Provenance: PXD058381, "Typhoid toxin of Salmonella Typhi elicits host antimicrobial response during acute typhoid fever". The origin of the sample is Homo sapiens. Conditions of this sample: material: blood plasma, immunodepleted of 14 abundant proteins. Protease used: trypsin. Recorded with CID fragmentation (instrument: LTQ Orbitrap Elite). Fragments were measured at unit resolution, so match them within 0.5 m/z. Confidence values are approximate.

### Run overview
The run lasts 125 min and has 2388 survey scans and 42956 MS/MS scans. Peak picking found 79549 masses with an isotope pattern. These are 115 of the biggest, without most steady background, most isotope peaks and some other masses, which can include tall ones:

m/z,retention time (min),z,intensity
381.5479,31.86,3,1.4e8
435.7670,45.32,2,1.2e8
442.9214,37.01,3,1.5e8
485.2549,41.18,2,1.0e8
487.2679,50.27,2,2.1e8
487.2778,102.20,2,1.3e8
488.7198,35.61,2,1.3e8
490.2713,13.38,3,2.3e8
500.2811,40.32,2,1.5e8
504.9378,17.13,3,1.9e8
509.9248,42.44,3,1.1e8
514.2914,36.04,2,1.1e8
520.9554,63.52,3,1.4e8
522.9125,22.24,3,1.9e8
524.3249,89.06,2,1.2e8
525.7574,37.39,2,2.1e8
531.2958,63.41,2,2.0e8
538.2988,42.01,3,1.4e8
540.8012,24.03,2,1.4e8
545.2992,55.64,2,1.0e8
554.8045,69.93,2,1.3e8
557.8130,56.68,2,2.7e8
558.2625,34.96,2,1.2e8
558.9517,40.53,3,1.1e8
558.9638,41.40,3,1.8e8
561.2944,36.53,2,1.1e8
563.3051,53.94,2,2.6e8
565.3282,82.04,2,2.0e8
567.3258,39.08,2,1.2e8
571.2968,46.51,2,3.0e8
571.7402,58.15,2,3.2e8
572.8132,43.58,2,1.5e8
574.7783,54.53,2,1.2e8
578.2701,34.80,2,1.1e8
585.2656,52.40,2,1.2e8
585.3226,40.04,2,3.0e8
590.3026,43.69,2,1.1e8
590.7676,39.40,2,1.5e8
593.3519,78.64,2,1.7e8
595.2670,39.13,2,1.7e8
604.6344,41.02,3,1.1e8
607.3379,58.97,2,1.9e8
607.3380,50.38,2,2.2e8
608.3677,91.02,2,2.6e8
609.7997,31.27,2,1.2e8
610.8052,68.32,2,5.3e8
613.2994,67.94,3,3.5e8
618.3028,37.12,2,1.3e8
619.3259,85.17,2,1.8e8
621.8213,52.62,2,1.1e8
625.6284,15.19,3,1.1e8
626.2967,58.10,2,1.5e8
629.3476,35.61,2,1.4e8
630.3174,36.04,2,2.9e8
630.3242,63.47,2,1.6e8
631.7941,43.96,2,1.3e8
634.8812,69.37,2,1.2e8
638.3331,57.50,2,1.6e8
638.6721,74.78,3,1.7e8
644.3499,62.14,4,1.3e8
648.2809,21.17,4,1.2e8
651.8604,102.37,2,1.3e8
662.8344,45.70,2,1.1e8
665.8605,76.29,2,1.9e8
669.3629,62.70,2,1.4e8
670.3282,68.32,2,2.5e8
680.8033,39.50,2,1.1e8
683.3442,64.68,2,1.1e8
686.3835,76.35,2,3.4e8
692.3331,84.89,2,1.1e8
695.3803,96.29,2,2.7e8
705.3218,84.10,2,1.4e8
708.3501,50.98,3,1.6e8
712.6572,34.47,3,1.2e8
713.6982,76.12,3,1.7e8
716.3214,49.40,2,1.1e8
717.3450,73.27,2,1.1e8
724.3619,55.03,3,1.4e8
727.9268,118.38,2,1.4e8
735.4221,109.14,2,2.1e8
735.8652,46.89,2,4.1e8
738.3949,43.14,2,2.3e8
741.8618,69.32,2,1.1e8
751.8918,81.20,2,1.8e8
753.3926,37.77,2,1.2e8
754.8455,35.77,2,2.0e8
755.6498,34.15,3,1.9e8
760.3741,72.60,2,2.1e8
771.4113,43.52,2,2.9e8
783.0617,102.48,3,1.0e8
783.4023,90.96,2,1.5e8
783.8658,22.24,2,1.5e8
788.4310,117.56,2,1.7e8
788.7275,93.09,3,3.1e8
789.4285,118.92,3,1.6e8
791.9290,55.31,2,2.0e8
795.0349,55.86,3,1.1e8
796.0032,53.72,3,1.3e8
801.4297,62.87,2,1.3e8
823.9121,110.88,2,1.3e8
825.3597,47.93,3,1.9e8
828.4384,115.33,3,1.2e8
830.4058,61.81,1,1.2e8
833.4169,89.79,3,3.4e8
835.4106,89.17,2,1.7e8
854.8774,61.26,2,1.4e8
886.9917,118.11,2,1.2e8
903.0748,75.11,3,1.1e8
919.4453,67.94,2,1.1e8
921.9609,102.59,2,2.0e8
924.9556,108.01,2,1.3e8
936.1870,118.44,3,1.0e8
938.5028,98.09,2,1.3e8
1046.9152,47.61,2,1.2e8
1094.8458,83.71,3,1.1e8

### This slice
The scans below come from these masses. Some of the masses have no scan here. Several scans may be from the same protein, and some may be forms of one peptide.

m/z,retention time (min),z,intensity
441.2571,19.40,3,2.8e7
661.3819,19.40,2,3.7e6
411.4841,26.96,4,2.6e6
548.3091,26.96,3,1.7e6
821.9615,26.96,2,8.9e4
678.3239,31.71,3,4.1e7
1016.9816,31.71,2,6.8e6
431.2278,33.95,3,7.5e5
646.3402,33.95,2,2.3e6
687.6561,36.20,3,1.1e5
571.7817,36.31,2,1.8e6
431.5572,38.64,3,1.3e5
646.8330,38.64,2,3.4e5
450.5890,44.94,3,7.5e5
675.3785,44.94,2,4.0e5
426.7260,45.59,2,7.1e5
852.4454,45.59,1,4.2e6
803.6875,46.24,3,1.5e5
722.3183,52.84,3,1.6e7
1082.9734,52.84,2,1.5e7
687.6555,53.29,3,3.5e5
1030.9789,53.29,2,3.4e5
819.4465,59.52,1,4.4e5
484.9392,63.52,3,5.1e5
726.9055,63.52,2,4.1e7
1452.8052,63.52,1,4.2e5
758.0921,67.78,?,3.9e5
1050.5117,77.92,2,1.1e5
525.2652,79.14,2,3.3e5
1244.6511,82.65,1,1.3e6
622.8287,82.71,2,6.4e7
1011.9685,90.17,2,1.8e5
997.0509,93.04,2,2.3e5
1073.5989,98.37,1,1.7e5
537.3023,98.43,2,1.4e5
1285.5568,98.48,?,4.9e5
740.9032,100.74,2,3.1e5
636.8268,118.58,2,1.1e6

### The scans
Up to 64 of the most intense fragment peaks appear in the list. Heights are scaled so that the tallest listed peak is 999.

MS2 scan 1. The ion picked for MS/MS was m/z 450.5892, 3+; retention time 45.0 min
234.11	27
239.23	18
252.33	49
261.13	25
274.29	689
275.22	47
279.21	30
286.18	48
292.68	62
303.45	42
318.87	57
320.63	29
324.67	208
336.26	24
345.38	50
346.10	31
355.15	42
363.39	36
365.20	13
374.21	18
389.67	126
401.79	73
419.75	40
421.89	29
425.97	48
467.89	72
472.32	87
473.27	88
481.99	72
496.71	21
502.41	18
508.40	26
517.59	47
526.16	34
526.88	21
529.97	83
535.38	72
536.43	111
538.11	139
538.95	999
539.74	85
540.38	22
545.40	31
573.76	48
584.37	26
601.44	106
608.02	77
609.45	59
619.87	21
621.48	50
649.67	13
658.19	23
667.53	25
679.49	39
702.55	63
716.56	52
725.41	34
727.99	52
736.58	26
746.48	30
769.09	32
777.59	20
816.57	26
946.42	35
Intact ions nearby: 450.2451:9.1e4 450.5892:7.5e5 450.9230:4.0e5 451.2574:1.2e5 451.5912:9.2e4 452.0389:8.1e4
Sequences that fit:
1) (+27.99)-LKQHIEAIDVR (fairly confident)
Peak labels: 538.95 (b_9^2) | 274.29 (y_2) | 324.67 (b_5^2) | 389.67 (b_6^2) | 472.32 (b_8-H2O^2) | 529.97 (b_9-H2O^2) | 535.38 (b_4) | 702.55 (y_6) | 777.59 (b_6) | 502.41 (y_4)

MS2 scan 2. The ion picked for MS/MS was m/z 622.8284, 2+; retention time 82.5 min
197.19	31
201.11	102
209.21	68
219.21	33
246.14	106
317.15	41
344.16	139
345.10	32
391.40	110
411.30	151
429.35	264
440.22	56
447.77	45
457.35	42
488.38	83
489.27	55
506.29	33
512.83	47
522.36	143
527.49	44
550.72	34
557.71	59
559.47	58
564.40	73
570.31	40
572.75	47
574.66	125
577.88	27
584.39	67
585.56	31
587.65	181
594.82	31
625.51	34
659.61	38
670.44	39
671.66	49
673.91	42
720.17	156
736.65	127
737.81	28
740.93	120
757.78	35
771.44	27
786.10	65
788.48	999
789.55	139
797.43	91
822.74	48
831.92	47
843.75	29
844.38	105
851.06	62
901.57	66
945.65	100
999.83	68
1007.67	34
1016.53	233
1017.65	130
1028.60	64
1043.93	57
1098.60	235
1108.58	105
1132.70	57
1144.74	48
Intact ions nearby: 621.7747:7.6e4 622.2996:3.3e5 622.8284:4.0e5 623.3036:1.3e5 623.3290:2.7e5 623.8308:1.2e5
Sequences that fit:
1) IDDIWNLEVK (confident)
Peak labels: 788.48 (y_6) | 429.35 (a_4) | 1098.60 (b_9) | 1016.53 (y_8) | 344.16 (b_3) | 789.55 (y_6 M+1) | 1017.65 (y_8 M+1) | 246.14 (y_2) | 201.11 (a_2) | 488.38 (y_4) | 584.39 (y_5-H2O) | 901.57 (y_7) | 457.35 (b_4) | 585.56 (y_5-H2O M+1) | 771.44 (y_6-NH3)

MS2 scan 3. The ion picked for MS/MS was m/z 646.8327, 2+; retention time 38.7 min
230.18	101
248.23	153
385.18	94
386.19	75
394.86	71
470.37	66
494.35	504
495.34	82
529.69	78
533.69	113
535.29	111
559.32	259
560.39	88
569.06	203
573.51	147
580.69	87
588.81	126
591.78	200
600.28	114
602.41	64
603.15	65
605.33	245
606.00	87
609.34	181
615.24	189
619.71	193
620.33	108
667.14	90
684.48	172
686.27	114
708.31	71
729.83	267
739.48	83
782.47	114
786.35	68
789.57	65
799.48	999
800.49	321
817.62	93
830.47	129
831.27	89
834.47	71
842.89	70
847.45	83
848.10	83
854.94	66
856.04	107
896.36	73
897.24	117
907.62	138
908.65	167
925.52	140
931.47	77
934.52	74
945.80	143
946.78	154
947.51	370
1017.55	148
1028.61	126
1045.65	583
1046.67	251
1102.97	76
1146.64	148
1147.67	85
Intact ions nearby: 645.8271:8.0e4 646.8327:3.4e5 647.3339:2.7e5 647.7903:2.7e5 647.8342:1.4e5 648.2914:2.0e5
Sequences that fit:
1) NRN(+0.98)NALDFVTK (leaning)
2) N(+0.98)RNNALDFVTK (doubtful)
3) NRNN(+0.98)ALDFVTK (doubtful)
Too few site-determining ions to place the modification firmly.
Peak labels, assuming the first: 799.48 (b_7) | 1045.65 (b_9) | 494.35 (y_4) | 800.49 (b_7 M+1) | 1046.67 (b_9 M+1) | 609.34 (y_5) | 684.48 (b_6) | 248.23 (y_2) | 1146.64 (b_10) | 907.62 (y_8) | 1028.61 (b_9-NH3) | 782.47 (b_7-NH3) | 1147.67 (b_10 M+1) | 495.34 (y_4 M+1)

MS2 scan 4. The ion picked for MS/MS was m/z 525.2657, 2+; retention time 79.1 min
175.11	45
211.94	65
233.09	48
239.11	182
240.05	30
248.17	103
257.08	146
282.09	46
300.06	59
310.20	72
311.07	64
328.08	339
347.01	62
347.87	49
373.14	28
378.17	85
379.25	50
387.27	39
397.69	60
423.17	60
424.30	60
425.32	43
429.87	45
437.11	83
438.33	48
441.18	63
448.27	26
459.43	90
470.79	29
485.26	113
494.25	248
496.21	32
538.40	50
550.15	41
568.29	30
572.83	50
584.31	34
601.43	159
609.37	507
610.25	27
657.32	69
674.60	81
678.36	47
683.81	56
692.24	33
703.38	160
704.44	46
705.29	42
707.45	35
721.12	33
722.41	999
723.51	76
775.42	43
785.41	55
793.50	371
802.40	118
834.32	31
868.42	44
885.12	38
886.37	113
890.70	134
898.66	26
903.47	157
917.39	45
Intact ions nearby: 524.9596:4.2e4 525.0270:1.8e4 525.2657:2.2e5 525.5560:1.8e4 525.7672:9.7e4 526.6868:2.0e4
Sequences that fit:
1) (+27.99)-NNALDFVTK (tentative)
Peak labels: 722.41 (y_6) | 609.37 (y_5) | 793.50 (y_7) | 328.08 (b_3) | 494.25 (y_4) | 239.11 (b_2-H2O) | 703.38 (b_6) | 903.47 (b_8) | 257.08 (b_2) | 802.40 (b_7) | 886.37 (b_8-NH3) | 248.17 (y_2) | 723.51 (y_6 M+1) | 310.20 (b_3-H2O) | 441.18 (b_4) | 423.17 (b_4-H2O) | 300.06 (a_3) | 785.41 (b_7-NH3) | 775.42 (y_7-H2O) | 610.25 (y_5 M+1)

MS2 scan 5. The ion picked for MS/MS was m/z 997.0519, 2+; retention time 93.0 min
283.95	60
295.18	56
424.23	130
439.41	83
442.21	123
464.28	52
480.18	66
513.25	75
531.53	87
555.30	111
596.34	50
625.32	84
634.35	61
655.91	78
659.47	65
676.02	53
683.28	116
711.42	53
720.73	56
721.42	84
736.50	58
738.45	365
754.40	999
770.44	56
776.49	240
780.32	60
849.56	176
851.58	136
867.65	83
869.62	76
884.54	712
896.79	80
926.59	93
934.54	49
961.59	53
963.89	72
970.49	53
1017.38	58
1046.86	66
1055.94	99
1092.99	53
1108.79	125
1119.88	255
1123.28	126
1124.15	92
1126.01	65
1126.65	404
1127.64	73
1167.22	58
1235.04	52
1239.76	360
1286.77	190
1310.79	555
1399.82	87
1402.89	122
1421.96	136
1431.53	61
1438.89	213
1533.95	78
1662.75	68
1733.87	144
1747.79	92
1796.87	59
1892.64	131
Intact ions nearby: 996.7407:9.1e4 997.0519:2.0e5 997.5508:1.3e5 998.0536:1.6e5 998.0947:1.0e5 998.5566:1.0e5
Sequences that fit:
1) (+27.99)-LNGEIQALELPQKAEALK (fairly confident)
Peak labels: 754.40 (b_7) | 884.54 (y_8) | 1310.79 (y_12) | 1126.65 (y_10) | 1239.76 (y_11) | 776.49 (y_14^2) | 1438.89 (y_13) | 849.56 (b_8-H2O) | 1733.87 (b_16) | 424.23 (b_4-H2O) | 442.21 (b_4) | 683.28 (b_6) | 555.30 (b_5) | 926.59 (y_17^2) | 655.91 (y_12^2) | 869.62 (y_16^2) | 513.25 (y_5-H2O) | 1127.64 (y_10 M+1) | 1662.75 (b_15) | 659.47 (y_6) | 736.50 (b_7-H2O) | 770.44 (y_7-NH3) | 295.18 (b_3-H2O)

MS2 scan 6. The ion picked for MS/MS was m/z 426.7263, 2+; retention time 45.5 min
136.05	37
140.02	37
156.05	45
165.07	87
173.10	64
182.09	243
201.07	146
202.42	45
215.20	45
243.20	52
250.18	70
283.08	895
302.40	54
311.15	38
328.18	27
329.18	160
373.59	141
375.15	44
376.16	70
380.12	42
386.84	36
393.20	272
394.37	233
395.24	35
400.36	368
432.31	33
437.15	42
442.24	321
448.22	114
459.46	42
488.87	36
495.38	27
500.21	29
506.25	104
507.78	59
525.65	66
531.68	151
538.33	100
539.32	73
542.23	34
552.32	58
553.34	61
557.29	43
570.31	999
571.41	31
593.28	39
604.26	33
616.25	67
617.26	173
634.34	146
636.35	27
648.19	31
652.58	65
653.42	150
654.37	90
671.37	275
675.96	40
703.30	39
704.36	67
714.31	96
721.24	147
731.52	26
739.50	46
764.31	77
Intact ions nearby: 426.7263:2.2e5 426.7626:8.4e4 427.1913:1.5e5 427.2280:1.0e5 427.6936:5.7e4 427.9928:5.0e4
Sequences that fit:
1) LSQLQTY (confident)
Peak labels: 570.31 (b_5) | 283.08 (y_2) | 442.24 (b_4) | 671.37 (b_6) | 393.20 (y_3-H2O) | 182.09 (y_1) | 329.18 (b_3) | 653.42 (b_6-H2O) | 201.07 (b_2) | 634.34 (y_5-H2O) | 506.25 (y_4-H2O) | 165.07 (y_1-NH3) | 173.10 (a_2) | 553.34 (b_5-NH3) | 552.32 (b_5-H2O) | 311.15 (b_3-H2O) | 136.05 (Imm-Y) | 571.41 (b_5 M+1)

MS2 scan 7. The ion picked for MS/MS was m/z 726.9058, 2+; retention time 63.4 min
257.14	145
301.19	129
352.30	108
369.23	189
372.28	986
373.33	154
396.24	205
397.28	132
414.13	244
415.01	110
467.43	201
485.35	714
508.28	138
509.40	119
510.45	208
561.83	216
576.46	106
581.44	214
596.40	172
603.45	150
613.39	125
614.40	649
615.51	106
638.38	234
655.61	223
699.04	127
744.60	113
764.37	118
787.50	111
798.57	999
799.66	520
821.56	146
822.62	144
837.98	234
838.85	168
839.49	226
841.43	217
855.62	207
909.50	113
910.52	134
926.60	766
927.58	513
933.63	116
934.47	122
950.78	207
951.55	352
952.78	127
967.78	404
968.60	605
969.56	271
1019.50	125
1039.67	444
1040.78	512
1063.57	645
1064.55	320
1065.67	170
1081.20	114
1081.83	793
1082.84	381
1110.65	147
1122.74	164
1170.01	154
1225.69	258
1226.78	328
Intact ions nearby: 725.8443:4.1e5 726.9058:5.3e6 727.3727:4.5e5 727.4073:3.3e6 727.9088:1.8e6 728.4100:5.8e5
Sequences that fit:
1) LNGEIQALELPQK (confident)
Peak labels: 798.57 (y_7) | 372.28 (y_3) | 926.60 (y_8) | 485.35 (y_4) | 614.40 (y_5) | 968.60 (b_9) | 799.66 (y_7 M+1) | 927.58 (y_8 M+1) | 1039.67 (y_9) | 951.55 (b_9-NH3) | 969.56 (b_9 M+1) | 1225.69 (y_11) | 414.13 (b_4) | 638.38 (b_6-NH3) | 839.49 (b_8) | 396.24 (b_4-H2O) | 467.43 (y_4-H2O) | 596.40 (y_5-H2O) | 373.33 (y_3 M+1) | 821.56 (b_8-H2O) | 257.14 (a_3 or y_2-H2O) | 613.39 (y_11^2) | 615.51 (y_5 M+1)

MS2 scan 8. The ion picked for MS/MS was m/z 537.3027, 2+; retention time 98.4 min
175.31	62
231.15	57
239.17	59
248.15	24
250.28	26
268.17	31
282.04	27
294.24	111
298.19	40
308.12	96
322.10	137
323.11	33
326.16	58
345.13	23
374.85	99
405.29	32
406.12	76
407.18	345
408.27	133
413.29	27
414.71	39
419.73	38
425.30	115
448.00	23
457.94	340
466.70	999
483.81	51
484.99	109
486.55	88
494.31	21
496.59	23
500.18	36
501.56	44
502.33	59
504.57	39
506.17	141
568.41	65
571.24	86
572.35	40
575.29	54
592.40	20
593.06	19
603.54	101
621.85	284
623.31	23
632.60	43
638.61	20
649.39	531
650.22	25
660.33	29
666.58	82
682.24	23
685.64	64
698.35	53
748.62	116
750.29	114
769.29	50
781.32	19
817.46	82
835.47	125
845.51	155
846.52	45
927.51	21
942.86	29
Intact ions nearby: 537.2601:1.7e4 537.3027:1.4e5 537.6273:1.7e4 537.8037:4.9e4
Sequences that fit:
1) (+27.99)-IPSVQINFK (fairly confident)
Peak labels: 466.70 (y_8^2) | 649.39 (y_5) | 457.94 (y_8-H2O^2) | 408.27 (y_3) | 835.47 (y_7) | 748.62 (y_6) | 425.30 (b_4) | 294.24 (y_2) | 374.85 (y_6^2) | 308.12 (b_3-H2O) | 666.58 (b_6) | 817.46 (y_7-H2O) | 239.17 (b_2) | 326.16 (b_3) | 298.19 (a_3) | 650.22 (y_5 M+1) | 927.51 (b_8)

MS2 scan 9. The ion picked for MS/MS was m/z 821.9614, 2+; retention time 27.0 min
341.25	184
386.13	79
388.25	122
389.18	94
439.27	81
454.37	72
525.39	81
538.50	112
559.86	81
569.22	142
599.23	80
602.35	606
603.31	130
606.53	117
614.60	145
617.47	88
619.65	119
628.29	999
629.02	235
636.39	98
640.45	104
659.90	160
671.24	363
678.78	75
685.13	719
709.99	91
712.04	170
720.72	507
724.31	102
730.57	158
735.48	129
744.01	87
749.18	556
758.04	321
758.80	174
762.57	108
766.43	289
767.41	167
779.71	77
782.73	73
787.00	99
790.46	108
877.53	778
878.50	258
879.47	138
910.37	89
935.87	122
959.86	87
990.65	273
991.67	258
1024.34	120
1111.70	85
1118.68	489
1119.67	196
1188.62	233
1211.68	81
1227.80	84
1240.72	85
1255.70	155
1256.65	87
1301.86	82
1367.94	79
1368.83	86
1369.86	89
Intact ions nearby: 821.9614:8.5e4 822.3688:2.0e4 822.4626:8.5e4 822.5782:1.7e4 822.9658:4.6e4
Sequences that fit:
1) RHIQNIDIQHLAGK (confident)
Peak labels: 628.29 (b_10^2) | 877.53 (b_7) | 685.13 (b_11^2) | 749.18 (b_13^2) | 720.72 (b_12^2) | 1118.68 (b_9) | 766.43 (y_7) | 990.65 (b_8) | 878.50 (b_7 M+1) | 1119.67 (b_9 M+1) | 767.41 (y_7 M+1) | 1255.70 (b_10) | 388.25 (y_4) | 762.57 (b_6) | 636.39 (y_6-NH3) | 1369.86 (b_11 M+1) | 744.01 (y_13^2) | 1256.65 (b_10 M+1) | 1368.83 (b_11) | 525.39 (y_5) | 559.86 (b_9^2)

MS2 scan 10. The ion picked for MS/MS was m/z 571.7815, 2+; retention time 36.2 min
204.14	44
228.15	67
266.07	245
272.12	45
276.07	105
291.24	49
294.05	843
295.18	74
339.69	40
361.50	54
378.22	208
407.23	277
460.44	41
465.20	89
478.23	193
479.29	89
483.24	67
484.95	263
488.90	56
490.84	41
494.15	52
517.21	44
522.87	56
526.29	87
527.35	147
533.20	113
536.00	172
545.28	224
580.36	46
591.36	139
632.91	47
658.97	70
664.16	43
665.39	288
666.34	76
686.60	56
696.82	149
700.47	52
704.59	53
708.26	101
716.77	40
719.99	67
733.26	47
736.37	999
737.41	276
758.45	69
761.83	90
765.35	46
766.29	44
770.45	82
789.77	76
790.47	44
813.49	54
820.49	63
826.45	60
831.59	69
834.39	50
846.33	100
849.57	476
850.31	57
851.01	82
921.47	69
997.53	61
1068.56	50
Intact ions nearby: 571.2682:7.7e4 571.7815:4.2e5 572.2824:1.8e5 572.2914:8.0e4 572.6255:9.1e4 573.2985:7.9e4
Sequences that fit:
1) (+27.99)-AGHIAWTSSGK (leaning)
Peak labels: 736.37 (y_7) | 294.05 (b_3) | 849.57 (y_8) | 665.39 (y_6) | 407.23 (b_4) | 737.41 (y_7 M+1) | 484.95 (y_9-H2O^2) | 266.07 (a_3) | 378.22 (y_4) | 478.23 (b_5) | 276.07 (b_3-H2O) | 479.29 (y_5) | 666.34 (y_6 M+1) | 921.47 (b_9-H2O) | 834.39 (b_8-H2O) | 291.24 (y_3) | 765.35 (b_7) | 204.14 (y_2)

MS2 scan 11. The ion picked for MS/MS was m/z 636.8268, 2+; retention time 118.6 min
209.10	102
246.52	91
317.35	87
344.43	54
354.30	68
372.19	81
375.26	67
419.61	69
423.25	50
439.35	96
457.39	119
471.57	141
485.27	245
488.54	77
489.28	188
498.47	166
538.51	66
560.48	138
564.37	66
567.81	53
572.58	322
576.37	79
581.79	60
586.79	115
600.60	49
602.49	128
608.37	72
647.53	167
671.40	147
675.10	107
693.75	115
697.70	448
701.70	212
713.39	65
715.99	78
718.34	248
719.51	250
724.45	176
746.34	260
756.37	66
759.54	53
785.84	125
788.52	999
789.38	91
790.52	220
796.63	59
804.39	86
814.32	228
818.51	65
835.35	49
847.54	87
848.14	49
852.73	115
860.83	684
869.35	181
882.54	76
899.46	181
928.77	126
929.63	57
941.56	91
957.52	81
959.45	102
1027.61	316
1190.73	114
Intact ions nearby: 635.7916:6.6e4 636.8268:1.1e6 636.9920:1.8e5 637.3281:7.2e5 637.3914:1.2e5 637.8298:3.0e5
Compared with scan 2, this peptide measures about 28.00 Da heavier. The peaks in common include that scan's y_4 and y_6. Shifted by that mass: scan 2's b_3 to 372.19, b_4 to 485.27.
Sequences that fit:
1) (+27.99)-IDDIWNLEVK (fairly confident)
Peak labels: 788.52 (y_6) | 1027.61 (b_8) | 485.27 (b_4) | 671.40 (b_5) | 602.49 (y_5) | 457.39 (a_4) | 789.38 (y_6 M+1) | 372.19 (b_3) | 488.54 (y_4) | 354.30 (b_3-H2O) | 375.26 (y_3)

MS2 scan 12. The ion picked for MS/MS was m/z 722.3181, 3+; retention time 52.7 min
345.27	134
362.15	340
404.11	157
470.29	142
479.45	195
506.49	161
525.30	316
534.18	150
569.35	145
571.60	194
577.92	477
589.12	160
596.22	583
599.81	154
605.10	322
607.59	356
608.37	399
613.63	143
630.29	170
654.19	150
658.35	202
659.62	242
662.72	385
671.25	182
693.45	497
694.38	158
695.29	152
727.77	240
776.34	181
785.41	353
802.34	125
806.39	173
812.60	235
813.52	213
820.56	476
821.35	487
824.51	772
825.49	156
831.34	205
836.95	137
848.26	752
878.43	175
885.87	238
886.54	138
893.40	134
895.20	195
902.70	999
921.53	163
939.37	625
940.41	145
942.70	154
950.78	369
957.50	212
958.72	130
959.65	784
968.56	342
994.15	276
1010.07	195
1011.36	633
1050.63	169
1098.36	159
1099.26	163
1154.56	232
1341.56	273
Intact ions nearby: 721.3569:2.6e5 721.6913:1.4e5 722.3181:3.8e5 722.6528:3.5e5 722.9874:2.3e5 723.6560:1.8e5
Sequences that fit:
1) TQFNNNEYSQDLDAYNTK (confident)
Peak labels: 902.70 (b_15^2) | 959.65 (b_16^2) | 824.51 (y_7) | 848.26 (b_7) | 1011.36 (b_8) | 939.37 (y_8) | 596.22 (y_5) | 577.92 (y_10^2) | 820.56 (b_14^2) | 785.41 (b_13^2) | 968.56 (y_16^2) | 362.15 (y_3) | 605.10 (b_5 or b_10-H2O^2) | 525.30 (y_4) | 1341.56 (b_11) | 727.77 (b_12^2) | 885.87 (y_15-H2O^2) | 1154.56 (y_10) | 831.34 (b_7-NH3) | 1010.07 (b_17^2) | 671.25 (b_11^2) | 776.34 (b_13-H2O^2) | 806.39 (y_7-H2O) | 1098.36 (b_9) | 825.49 (y_7 M+1) | 534.18 (y_9^2) | 940.41 (y_8 M+1) | 613.63 (b_10^2) | 470.29 (y_8^2) | 893.40 (b_15-H2O^2)

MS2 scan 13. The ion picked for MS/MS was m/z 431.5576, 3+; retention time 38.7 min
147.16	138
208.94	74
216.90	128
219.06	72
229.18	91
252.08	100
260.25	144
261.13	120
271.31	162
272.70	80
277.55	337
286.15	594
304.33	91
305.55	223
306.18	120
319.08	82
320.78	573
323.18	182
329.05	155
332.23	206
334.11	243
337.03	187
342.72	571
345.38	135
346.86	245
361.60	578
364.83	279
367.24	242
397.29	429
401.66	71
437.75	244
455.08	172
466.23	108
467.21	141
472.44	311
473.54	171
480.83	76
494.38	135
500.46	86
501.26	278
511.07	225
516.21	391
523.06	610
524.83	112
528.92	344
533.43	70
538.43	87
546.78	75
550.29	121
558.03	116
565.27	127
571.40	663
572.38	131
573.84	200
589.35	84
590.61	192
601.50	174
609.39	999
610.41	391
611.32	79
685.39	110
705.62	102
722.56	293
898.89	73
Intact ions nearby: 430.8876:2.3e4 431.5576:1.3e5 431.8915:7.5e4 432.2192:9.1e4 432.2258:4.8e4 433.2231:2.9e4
Sequences that fit:
1) N(+0.98)RNNALDFVTK (tentative)
2) NRN(+0.98)NALDFVTK (doubtful)
3) NRNN(+0.98)ALDFVTK (doubtful)
Too few site-determining ions to place the modification firmly.
Peak labels, assuming the first: 609.39 (y_5) | 571.40 (b_5) | 523.06 (b_9^2) | 286.15 (b_5^2) | 361.60 (y_6^2) | 342.72 (b_6^2) | 397.29 (y_7^2) | 610.41 (y_5 M+1) | 722.56 (y_6) | 305.55 (y_5^2) | 573.84 (b_10^2) | 147.16 (y_1) | 494.38 (y_4) | 572.38 (b_5 M+1) | 500.46 (b_4) | 589.35 (y_10^2)

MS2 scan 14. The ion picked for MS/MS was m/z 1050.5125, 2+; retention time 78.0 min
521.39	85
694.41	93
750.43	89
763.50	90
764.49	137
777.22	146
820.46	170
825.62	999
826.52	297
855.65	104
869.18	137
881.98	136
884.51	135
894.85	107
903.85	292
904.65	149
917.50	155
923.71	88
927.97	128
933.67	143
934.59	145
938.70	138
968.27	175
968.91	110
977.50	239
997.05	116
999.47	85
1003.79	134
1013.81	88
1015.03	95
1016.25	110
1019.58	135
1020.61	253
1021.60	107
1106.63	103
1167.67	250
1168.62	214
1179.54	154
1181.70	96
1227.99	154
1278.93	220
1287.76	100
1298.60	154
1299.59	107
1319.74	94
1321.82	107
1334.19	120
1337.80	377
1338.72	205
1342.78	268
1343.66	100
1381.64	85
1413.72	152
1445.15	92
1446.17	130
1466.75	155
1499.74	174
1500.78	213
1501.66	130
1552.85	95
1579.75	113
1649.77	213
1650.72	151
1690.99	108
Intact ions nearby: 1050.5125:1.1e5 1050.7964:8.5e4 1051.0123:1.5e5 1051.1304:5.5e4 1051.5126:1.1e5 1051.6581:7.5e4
Sequences that fit:
1) (+27.99)-NHLQLEGLFFTNGEHTSK (leaning)
Peak labels: 1337.80 (y_12) | 1020.61 (y_9) | 1167.67 (y_10) | 1168.62 (y_10 M+1) | 1338.72 (y_12 M+1) | 1499.74 (b_13) | 820.46 (b_7) | 1466.75 (y_13) | 933.67 (b_8) | 1579.75 (y_14) | 1021.60 (y_9 M+1) | 1319.74 (y_12-H2O) | 763.50 (b_6) | 521.39 (b_4)

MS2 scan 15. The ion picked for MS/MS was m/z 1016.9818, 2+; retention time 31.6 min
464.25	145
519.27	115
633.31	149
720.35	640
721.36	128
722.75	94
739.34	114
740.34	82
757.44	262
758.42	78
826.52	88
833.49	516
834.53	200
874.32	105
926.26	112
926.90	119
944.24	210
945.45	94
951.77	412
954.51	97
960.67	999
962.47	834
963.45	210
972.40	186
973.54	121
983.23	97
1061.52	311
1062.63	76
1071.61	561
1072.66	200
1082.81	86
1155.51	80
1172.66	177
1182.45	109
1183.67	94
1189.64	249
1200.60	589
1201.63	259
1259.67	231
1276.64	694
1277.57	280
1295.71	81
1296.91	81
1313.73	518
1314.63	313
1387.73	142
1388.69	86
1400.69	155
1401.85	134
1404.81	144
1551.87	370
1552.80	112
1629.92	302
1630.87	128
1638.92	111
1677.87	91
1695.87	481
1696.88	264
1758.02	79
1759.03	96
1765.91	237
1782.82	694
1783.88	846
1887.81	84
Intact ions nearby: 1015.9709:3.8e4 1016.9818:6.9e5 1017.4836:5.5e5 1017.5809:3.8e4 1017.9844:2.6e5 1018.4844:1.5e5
Sequences that fit:
1) IHSGSFQSQVELSNDQEK (confident)
Peak labels: 960.67 (y_17^2) | 1783.88 (y_16 M+1) | 962.47 (y_8) | 1276.64 (y_11) | 1782.82 (y_16) | 720.35 (y_6) | 1200.60 (b_11) | 1071.61 (b_10) | 1313.73 (b_12) | 833.49 (y_7) | 1695.87 (y_15) | 1551.87 (y_13) | 1314.63 (b_12 M+1) | 1061.52 (y_9) | 1629.92 (b_15) | 1277.57 (y_11 M+1) | 1696.88 (y_15 M+1) | 757.44 (b_7) | 1201.63 (b_11 M+1) | 1189.64 (y_10) | 1765.91 (y_16-NH3) | 1259.67 (y_11-NH3) | 963.45 (y_8 M+1) | 944.24 (b_17^2) | 1072.66 (b_10 M+1) | 834.53 (y_7 M+1) | 972.40 (b_9) | 1172.66 (y_10-NH3 or a_11) | 1400.69 (b_13) | 633.31 (y_5) | 464.25 (b_5-H2O) | 1404.81 (y_12) | 1387.73 (y_12-NH3) | 1401.85 (b_13 M+1) | 1630.87 (b_15 M+1) | 721.36 (y_6 M+1) | 973.54 (b_9 M+1) | 519.27 (y_4) | 739.34 (b_7-H2O) | 1552.80 (y_13 M+1) | 1638.92 (y_14) | 954.51 (b_9-H2O) | 1759.03 (b_16 M+1) | 1677.87 (y_15-H2O) | 826.52 (b_8-H2O) | 1388.69 (y_12-NH3 M+1) | 1295.71 (b_12-H2O) | 1758.02 (b_16) | 758.42 (b_7 M+1) | 1062.63 (y_9 M+1)

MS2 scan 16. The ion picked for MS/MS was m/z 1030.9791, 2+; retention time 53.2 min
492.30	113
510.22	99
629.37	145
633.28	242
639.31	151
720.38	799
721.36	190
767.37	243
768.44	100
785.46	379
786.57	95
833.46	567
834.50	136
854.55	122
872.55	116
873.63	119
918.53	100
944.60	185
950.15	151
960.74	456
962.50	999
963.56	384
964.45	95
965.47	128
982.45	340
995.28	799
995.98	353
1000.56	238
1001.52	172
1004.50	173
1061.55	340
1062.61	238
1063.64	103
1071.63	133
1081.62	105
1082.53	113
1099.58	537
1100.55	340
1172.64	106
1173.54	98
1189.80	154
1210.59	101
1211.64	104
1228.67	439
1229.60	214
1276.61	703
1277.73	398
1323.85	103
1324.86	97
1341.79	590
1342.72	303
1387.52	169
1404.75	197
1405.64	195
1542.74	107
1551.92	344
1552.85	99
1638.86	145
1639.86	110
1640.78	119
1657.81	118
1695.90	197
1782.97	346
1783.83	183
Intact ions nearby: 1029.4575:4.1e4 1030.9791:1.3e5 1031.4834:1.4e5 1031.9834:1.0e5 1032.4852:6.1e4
Compared with scan 15, this peptide measures about 27.99 Da heavier. The peaks in common include that scan's y_9, y_11, y_12, y_13, y_14, y_15, y_16 and y_17^2. Shifted by that mass: that scan's b_7 to 785.46, b_9 to 1000.56, b_10 to 1099.58, b_11 to 1228.67, b_12 to 1341.79.
Sequences that fit:
1) (+27.99)-IHSGSFQSQVELSNDQEK (fairly confident)
Peak labels: 962.50 (y_8) | 720.38 (y_6) | 1276.61 (y_11) | 1341.79 (b_12) | 833.46 (y_7) | 1099.58 (b_10) | 960.74 (y_17^2) | 1228.67 (b_11) | 1277.73 (y_11 M+1) | 963.56 (y_8 M+1) | 785.46 (b_7) | 1782.97 (y_16) | 1551.92 (y_13) | 1100.55 (b_10 M+1) | 982.45 (b_9-H2O) | 1061.55 (y_9) | 1342.72 (b_12 M+1) | 767.37 (b_7-H2O) | 633.28 (y_5) | 1062.61 (y_9 M+1) | 1000.56 (b_9) | 1229.60 (b_11 M+1) | 1404.75 (y_12) | 1695.90 (y_15) | 1405.64 (y_12 M+1) | 721.36 (y_6 M+1) | 1783.83 (y_16 M+1) | 1001.52 (b_9 M+1) | 639.31 (b_6-H2O) | 629.37 (a_6) | 1638.86 (y_14) | 834.50 (y_7 M+1) | 1071.63 (a_10) | 854.55 (b_8-H2O) | 1657.81 (b_15) | 872.55 (b_8) | 1082.53 (b_10-NH3) | 492.30 (b_5-H2O) | 1639.86 (y_14 M+1) | 1542.74 (b_14) | 1172.64 (y_10-NH3) | 1081.62 (b_10-H2O) | 1211.64 (b_11-NH3) | 1210.59 (b_11-H2O) | 510.22 (b_5) | 1552.85 (y_13 M+1) | 1173.54 (y_10-NH3 M+1) | 786.57 (b_7 M+1)

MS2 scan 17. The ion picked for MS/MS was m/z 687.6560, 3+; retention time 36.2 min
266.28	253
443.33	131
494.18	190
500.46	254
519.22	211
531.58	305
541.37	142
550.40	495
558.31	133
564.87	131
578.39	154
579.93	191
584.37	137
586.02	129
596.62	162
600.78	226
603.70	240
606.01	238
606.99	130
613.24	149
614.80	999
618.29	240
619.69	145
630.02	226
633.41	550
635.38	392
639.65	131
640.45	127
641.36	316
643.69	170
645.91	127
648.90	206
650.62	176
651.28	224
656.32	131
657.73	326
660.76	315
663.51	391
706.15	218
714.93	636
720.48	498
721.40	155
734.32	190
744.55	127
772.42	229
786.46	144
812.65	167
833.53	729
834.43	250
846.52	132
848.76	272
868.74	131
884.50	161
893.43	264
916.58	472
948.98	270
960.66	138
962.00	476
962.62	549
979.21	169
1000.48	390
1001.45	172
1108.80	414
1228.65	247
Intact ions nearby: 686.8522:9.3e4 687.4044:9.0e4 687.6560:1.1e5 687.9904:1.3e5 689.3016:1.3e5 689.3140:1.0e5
Sequences that fit: no confident match

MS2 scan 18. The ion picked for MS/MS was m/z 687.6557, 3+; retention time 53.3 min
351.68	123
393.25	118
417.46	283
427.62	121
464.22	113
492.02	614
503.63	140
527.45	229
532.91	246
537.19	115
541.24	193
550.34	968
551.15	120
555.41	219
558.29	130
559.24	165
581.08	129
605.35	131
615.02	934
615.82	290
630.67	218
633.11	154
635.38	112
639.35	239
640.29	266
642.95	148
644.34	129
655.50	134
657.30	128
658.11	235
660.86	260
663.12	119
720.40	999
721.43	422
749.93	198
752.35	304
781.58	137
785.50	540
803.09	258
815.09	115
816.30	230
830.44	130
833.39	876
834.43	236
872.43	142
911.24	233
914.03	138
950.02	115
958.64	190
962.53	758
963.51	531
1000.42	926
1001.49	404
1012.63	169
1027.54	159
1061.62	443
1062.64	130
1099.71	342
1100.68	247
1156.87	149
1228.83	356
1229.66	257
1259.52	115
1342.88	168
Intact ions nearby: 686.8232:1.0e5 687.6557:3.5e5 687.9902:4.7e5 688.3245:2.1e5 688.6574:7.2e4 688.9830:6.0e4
Sequences that fit:
1) (+27.99)-IHSGSFQSQVELSNDQEK (doubtful)
Peak labels: 720.40 (y_6) | 550.34 (b_10^2) | 615.02 (b_11^2) | 1000.42 (b_9) | 833.39 (y_7) | 962.53 (y_8) | 492.02 (b_9-H2O^2) | 785.50 (b_7) | 963.51 (y_8 M+1) | 1061.62 (y_9) | 721.43 (y_6 M+1) | 1001.49 (b_9 M+1) | 1228.83 (b_11) | 1099.71 (b_10) | 417.46 (y_7^2) | 1229.66 (b_11 M+1) | 1100.68 (b_10 M+1) | 834.43 (y_7 M+1) | 872.43 (b_8) | 1062.64 (y_9 M+1) | 657.30 (b_6) | 393.25 (b_7^2)

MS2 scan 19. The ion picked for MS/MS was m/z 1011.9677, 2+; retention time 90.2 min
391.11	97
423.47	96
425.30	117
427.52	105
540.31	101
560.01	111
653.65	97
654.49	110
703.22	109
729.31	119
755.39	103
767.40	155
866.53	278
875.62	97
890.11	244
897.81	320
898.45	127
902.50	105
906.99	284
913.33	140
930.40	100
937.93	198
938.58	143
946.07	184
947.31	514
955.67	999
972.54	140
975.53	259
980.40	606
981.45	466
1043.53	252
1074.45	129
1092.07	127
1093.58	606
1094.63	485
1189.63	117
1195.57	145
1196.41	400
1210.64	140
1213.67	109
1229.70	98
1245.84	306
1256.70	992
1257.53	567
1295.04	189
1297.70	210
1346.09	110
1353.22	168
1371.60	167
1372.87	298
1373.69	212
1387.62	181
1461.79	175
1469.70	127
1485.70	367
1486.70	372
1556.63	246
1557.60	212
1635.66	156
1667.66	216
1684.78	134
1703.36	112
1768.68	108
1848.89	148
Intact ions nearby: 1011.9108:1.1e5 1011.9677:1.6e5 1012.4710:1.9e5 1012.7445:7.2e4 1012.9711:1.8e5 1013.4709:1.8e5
Sequences that fit:
1) LPQQANDYLNS(+27.99)FNWER (leaning)
Peak labels: 955.67 (y_15^2) | 1256.70 (y_9) | 980.40 (y_7) | 1093.58 (y_8) | 1257.53 (y_9 M+1) | 1094.63 (y_8 M+1) | 981.45 (y_7 M+1) | 1486.70 (y_11 M+1) | 1485.70 (y_11) | 906.99 (y_14^2) | 866.53 (y_6) | 1043.53 (b_9) | 1556.63 (y_12) | 1667.66 (y_13-NH3) | 1557.60 (y_12 M+1) | 1371.60 (y_10) | 767.40 (b_7) | 1848.89 (b_15) | 913.33 (b_8-NH3) | 1684.78 (y_13) | 902.50 (a_8) | 930.40 (b_8)

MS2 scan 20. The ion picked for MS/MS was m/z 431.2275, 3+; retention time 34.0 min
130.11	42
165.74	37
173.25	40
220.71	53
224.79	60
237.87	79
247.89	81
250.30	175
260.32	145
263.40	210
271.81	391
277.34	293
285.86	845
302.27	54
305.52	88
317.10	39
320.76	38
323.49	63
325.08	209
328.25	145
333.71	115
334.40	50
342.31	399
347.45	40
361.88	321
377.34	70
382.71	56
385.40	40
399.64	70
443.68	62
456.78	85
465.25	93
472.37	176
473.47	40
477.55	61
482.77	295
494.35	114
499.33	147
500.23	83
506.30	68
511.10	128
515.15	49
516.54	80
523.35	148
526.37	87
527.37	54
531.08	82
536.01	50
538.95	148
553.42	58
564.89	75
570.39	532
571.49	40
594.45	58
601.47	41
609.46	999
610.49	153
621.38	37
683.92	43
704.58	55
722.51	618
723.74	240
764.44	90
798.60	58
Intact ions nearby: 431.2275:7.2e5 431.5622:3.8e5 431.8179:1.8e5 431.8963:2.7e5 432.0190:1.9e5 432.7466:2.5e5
Sequences that fit:
1) NRNNALDFVTK (confident)
Peak labels: 609.46 (y_5) | 285.86 (b_5^2) | 722.51 (y_6) | 570.39 (b_5) | 342.31 (b_6^2) | 361.88 (y_6^2) | 250.30 (b_4^2) | 610.49 (y_5 M+1) | 499.33 (b_4) | 494.35 (y_4) | 305.52 (y_5^2) | 247.89 (y_4^2) | 798.60 (b_7) | 347.45 (y_3) | 571.49 (b_5 M+1) | 385.40 (b_3)

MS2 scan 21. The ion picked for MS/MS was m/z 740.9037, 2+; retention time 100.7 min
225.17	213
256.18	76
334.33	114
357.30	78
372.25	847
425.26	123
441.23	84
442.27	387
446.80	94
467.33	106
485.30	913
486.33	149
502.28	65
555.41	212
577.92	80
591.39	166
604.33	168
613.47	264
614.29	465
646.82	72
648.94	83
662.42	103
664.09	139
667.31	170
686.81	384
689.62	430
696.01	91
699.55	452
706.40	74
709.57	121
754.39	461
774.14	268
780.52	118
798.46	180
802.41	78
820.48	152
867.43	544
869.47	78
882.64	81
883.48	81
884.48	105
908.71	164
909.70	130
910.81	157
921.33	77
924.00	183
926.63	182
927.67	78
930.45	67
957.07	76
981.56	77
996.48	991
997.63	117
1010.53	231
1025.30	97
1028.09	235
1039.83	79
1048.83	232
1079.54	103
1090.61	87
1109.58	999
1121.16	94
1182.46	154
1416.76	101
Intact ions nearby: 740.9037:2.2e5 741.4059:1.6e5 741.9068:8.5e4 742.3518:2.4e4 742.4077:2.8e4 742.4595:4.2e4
Compared with scan 7, this peptide measures about 28.00 Da heavier. Recurring here: that scan's y_3, y_4, y_5, y_7, y_8 and y_11^2. Shifted by that mass: that scan's b_4 to 442.27, b_8 to 867.43, b_9 to 996.48.
Sequences that fit:
1) (+27.99)-LNGEIQALELPQK (fairly confident)
Peak labels: 1109.58 (b_10) | 996.48 (b_9) | 485.30 (y_4) | 372.25 (y_3) | 867.43 (b_8) | 614.29 (y_5) | 754.39 (b_7) | 442.27 (b_4) | 613.47 (y_11^2) | 555.41 (b_5) | 926.63 (y_8) | 798.46 (y_7) | 486.33 (y_4 M+1) | 425.26 (b_4-NH3) | 780.52 (y_7-H2O) | 997.63 (b_9 M+1) | 467.33 (y_4-H2O) | 927.67 (y_8 M+1) | 256.18 (b_2)

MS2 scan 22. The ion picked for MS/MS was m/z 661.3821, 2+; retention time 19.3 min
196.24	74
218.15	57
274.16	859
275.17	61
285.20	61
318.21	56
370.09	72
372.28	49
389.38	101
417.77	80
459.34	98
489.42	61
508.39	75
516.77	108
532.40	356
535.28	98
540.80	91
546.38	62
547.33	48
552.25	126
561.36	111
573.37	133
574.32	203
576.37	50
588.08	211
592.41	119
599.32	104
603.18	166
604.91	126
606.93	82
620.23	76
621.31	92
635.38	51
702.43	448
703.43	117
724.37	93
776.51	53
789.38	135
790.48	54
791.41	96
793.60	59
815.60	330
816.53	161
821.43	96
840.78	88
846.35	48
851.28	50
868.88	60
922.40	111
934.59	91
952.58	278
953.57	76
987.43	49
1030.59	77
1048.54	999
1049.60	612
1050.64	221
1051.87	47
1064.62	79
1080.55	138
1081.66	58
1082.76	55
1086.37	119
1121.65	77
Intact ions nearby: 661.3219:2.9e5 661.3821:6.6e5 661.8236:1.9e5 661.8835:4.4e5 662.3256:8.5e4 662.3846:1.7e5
Sequences that fit:
1) LKQHIEAIDVR (confident)
Peak labels: 1048.54 (b_9) | 274.16 (y_2) | 1049.60 (b_9 M+1) | 702.43 (y_6) | 815.60 (y_7) | 952.58 (y_8) | 574.32 (b_10^2) | 816.53 (y_7 M+1) | 1080.55 (y_9) | 573.37 (y_5) | 604.91 (y_10^2) | 592.41 (a_5) | 703.43 (y_6 M+1) | 389.38 (y_3) | 934.59 (y_8-H2O) | 540.80 (y_9^2) | 1030.59 (b_9-H2O) | 953.57 (y_8 M+1) | 620.23 (b_5) | 370.09 (b_3) | 489.42 (b_4-H2O) | 1081.66 (y_9 M+1) | 372.28 (y_3-NH3)

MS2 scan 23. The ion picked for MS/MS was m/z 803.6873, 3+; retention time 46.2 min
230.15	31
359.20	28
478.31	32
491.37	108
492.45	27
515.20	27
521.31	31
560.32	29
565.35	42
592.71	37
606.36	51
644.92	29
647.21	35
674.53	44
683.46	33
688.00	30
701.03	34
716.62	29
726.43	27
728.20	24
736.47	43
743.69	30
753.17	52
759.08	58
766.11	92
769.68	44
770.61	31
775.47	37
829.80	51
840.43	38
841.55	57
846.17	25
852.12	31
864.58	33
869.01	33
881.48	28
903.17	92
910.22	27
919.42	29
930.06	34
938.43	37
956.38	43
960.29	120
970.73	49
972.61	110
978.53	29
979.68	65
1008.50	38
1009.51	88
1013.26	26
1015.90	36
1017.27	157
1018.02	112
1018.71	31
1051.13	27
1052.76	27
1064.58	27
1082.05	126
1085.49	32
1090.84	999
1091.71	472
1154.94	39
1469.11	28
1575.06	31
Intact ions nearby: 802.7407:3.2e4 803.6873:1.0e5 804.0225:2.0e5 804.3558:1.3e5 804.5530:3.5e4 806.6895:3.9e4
Against scan 12, the neutral mass is about 244.11 Da heavier. Shifted by that mass, divided by the ion's charge: scan 12's y_3 to 606.36 (y_5 here), y_5 to 840.43 (y_7 here), y_16^2 to 1090.84 (y_18^2 here).
Sequences that fit:
1) TQFNNNEYSQDLDAYN(+0.98)TKDK (fairly confident)
Peak labels: 1090.84 (y_18^2) | 1017.27 (y_17^2) | 960.29 (y_16^2 or b_16^2) | 491.37 (y_4 or b_4) | 903.17 (y_15^2) | 606.36 (y_5) | 840.43 (y_7) | 478.31 (y_8^2) | 230.15 (b_2) | 359.20 (b_3-H2O) | 846.17 (y_14^2)

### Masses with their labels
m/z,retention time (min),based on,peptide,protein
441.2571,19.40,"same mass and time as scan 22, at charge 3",LKQHIEAIDVR,APOB
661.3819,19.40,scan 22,LKQHIEAIDVR,APOB
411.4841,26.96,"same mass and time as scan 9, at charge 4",RHIQNIDIQHLAGK,APOB
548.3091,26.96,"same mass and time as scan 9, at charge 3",RHIQNIDIQHLAGK,APOB
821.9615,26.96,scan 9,RHIQNIDIQHLAGK,APOB
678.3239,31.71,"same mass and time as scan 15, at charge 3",IHSGSFQSQVELSNDQEK,APOB
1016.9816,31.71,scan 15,IHSGSFQSQVELSNDQEK,APOB
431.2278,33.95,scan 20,NRNNALDFVTK,APOB
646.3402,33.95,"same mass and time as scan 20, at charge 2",NRNNALDFVTK,APOB
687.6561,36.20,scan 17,unlabelled,-
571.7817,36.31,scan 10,(+27.99)-AGHIAWTSSGK (uncertain),"APOB, if the peptide is right"
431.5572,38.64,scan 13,N(+0.98)RNNALDFVTK (site uncertain),APOB
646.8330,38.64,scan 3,NRN(+0.98)NALDFVTK (site uncertain),APOB
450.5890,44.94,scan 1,(+27.99)-LKQHIEAIDVR,APOB
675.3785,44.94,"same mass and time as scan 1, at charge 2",(+27.99)-LKQHIEAIDVR,APOB
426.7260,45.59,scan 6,LSQLQTY,APOB
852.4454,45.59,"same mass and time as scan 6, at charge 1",LSQLQTY,APOB
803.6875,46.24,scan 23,TQFNNNEYSQDLDAYN(+0.98)TKDK,APOB
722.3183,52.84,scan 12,TQFNNNEYSQDLDAYNTK,APOB
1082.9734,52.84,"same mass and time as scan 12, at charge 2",TQFNNNEYSQDLDAYNTK,APOB
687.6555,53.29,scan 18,(+27.99)-IHSGSFQSQVELSNDQEK (only a guess),"APOB, if the peptide is right"
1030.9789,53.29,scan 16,(+27.99)-IHSGSFQSQVELSNDQEK,APOB
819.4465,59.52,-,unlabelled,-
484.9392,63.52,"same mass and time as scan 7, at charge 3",LNGEIQALELPQK,APOB
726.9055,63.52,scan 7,LNGEIQALELPQK,APOB
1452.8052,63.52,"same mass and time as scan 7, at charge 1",LNGEIQALELPQK,APOB
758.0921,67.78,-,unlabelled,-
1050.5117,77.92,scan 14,(+27.99)-NHLQLEGLFFTNGEHTSK (uncertain),"APOB, if the peptide is right"
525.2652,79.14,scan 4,(+27.99)-NNALDFVTK (uncertain),"APOB, if the peptide is right"
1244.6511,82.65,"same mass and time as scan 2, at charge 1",IDDIWNLEVK,APOB
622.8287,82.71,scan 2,IDDIWNLEVK,APOB
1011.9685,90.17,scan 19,LPQQANDYLNS(+27.99)FNWER (uncertain),"APOB, if the peptide is right"
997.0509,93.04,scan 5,(+27.99)-LNGEIQALELPQKAEALK,APOB
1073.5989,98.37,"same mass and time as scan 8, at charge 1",(+27.99)-IPSVQINFK,APOB
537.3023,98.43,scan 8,(+27.99)-IPSVQINFK,APOB
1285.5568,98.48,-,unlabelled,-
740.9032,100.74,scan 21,(+27.99)-LNGEIQALELPQK,APOB
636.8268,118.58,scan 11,(+27.99)-IDDIWNLEVK,APOB

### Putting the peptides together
- Scans 1, 2, 3, 5, 6, 7, 8, 9, 11, 12, 13, 15, 16, 20, 21, 22 and 23: 11 peptides of Apolipoprotein B-100 (APOB, P04114). These scans cover residues 1985-2004, 2171-2177, 2271-2295, 2450-2467, 2626-2634, 3211-3221, 3538-3547 and 3639-3656 of its 4563 residues. Scans 4, 10, 14, 18 and 19 may belong here too.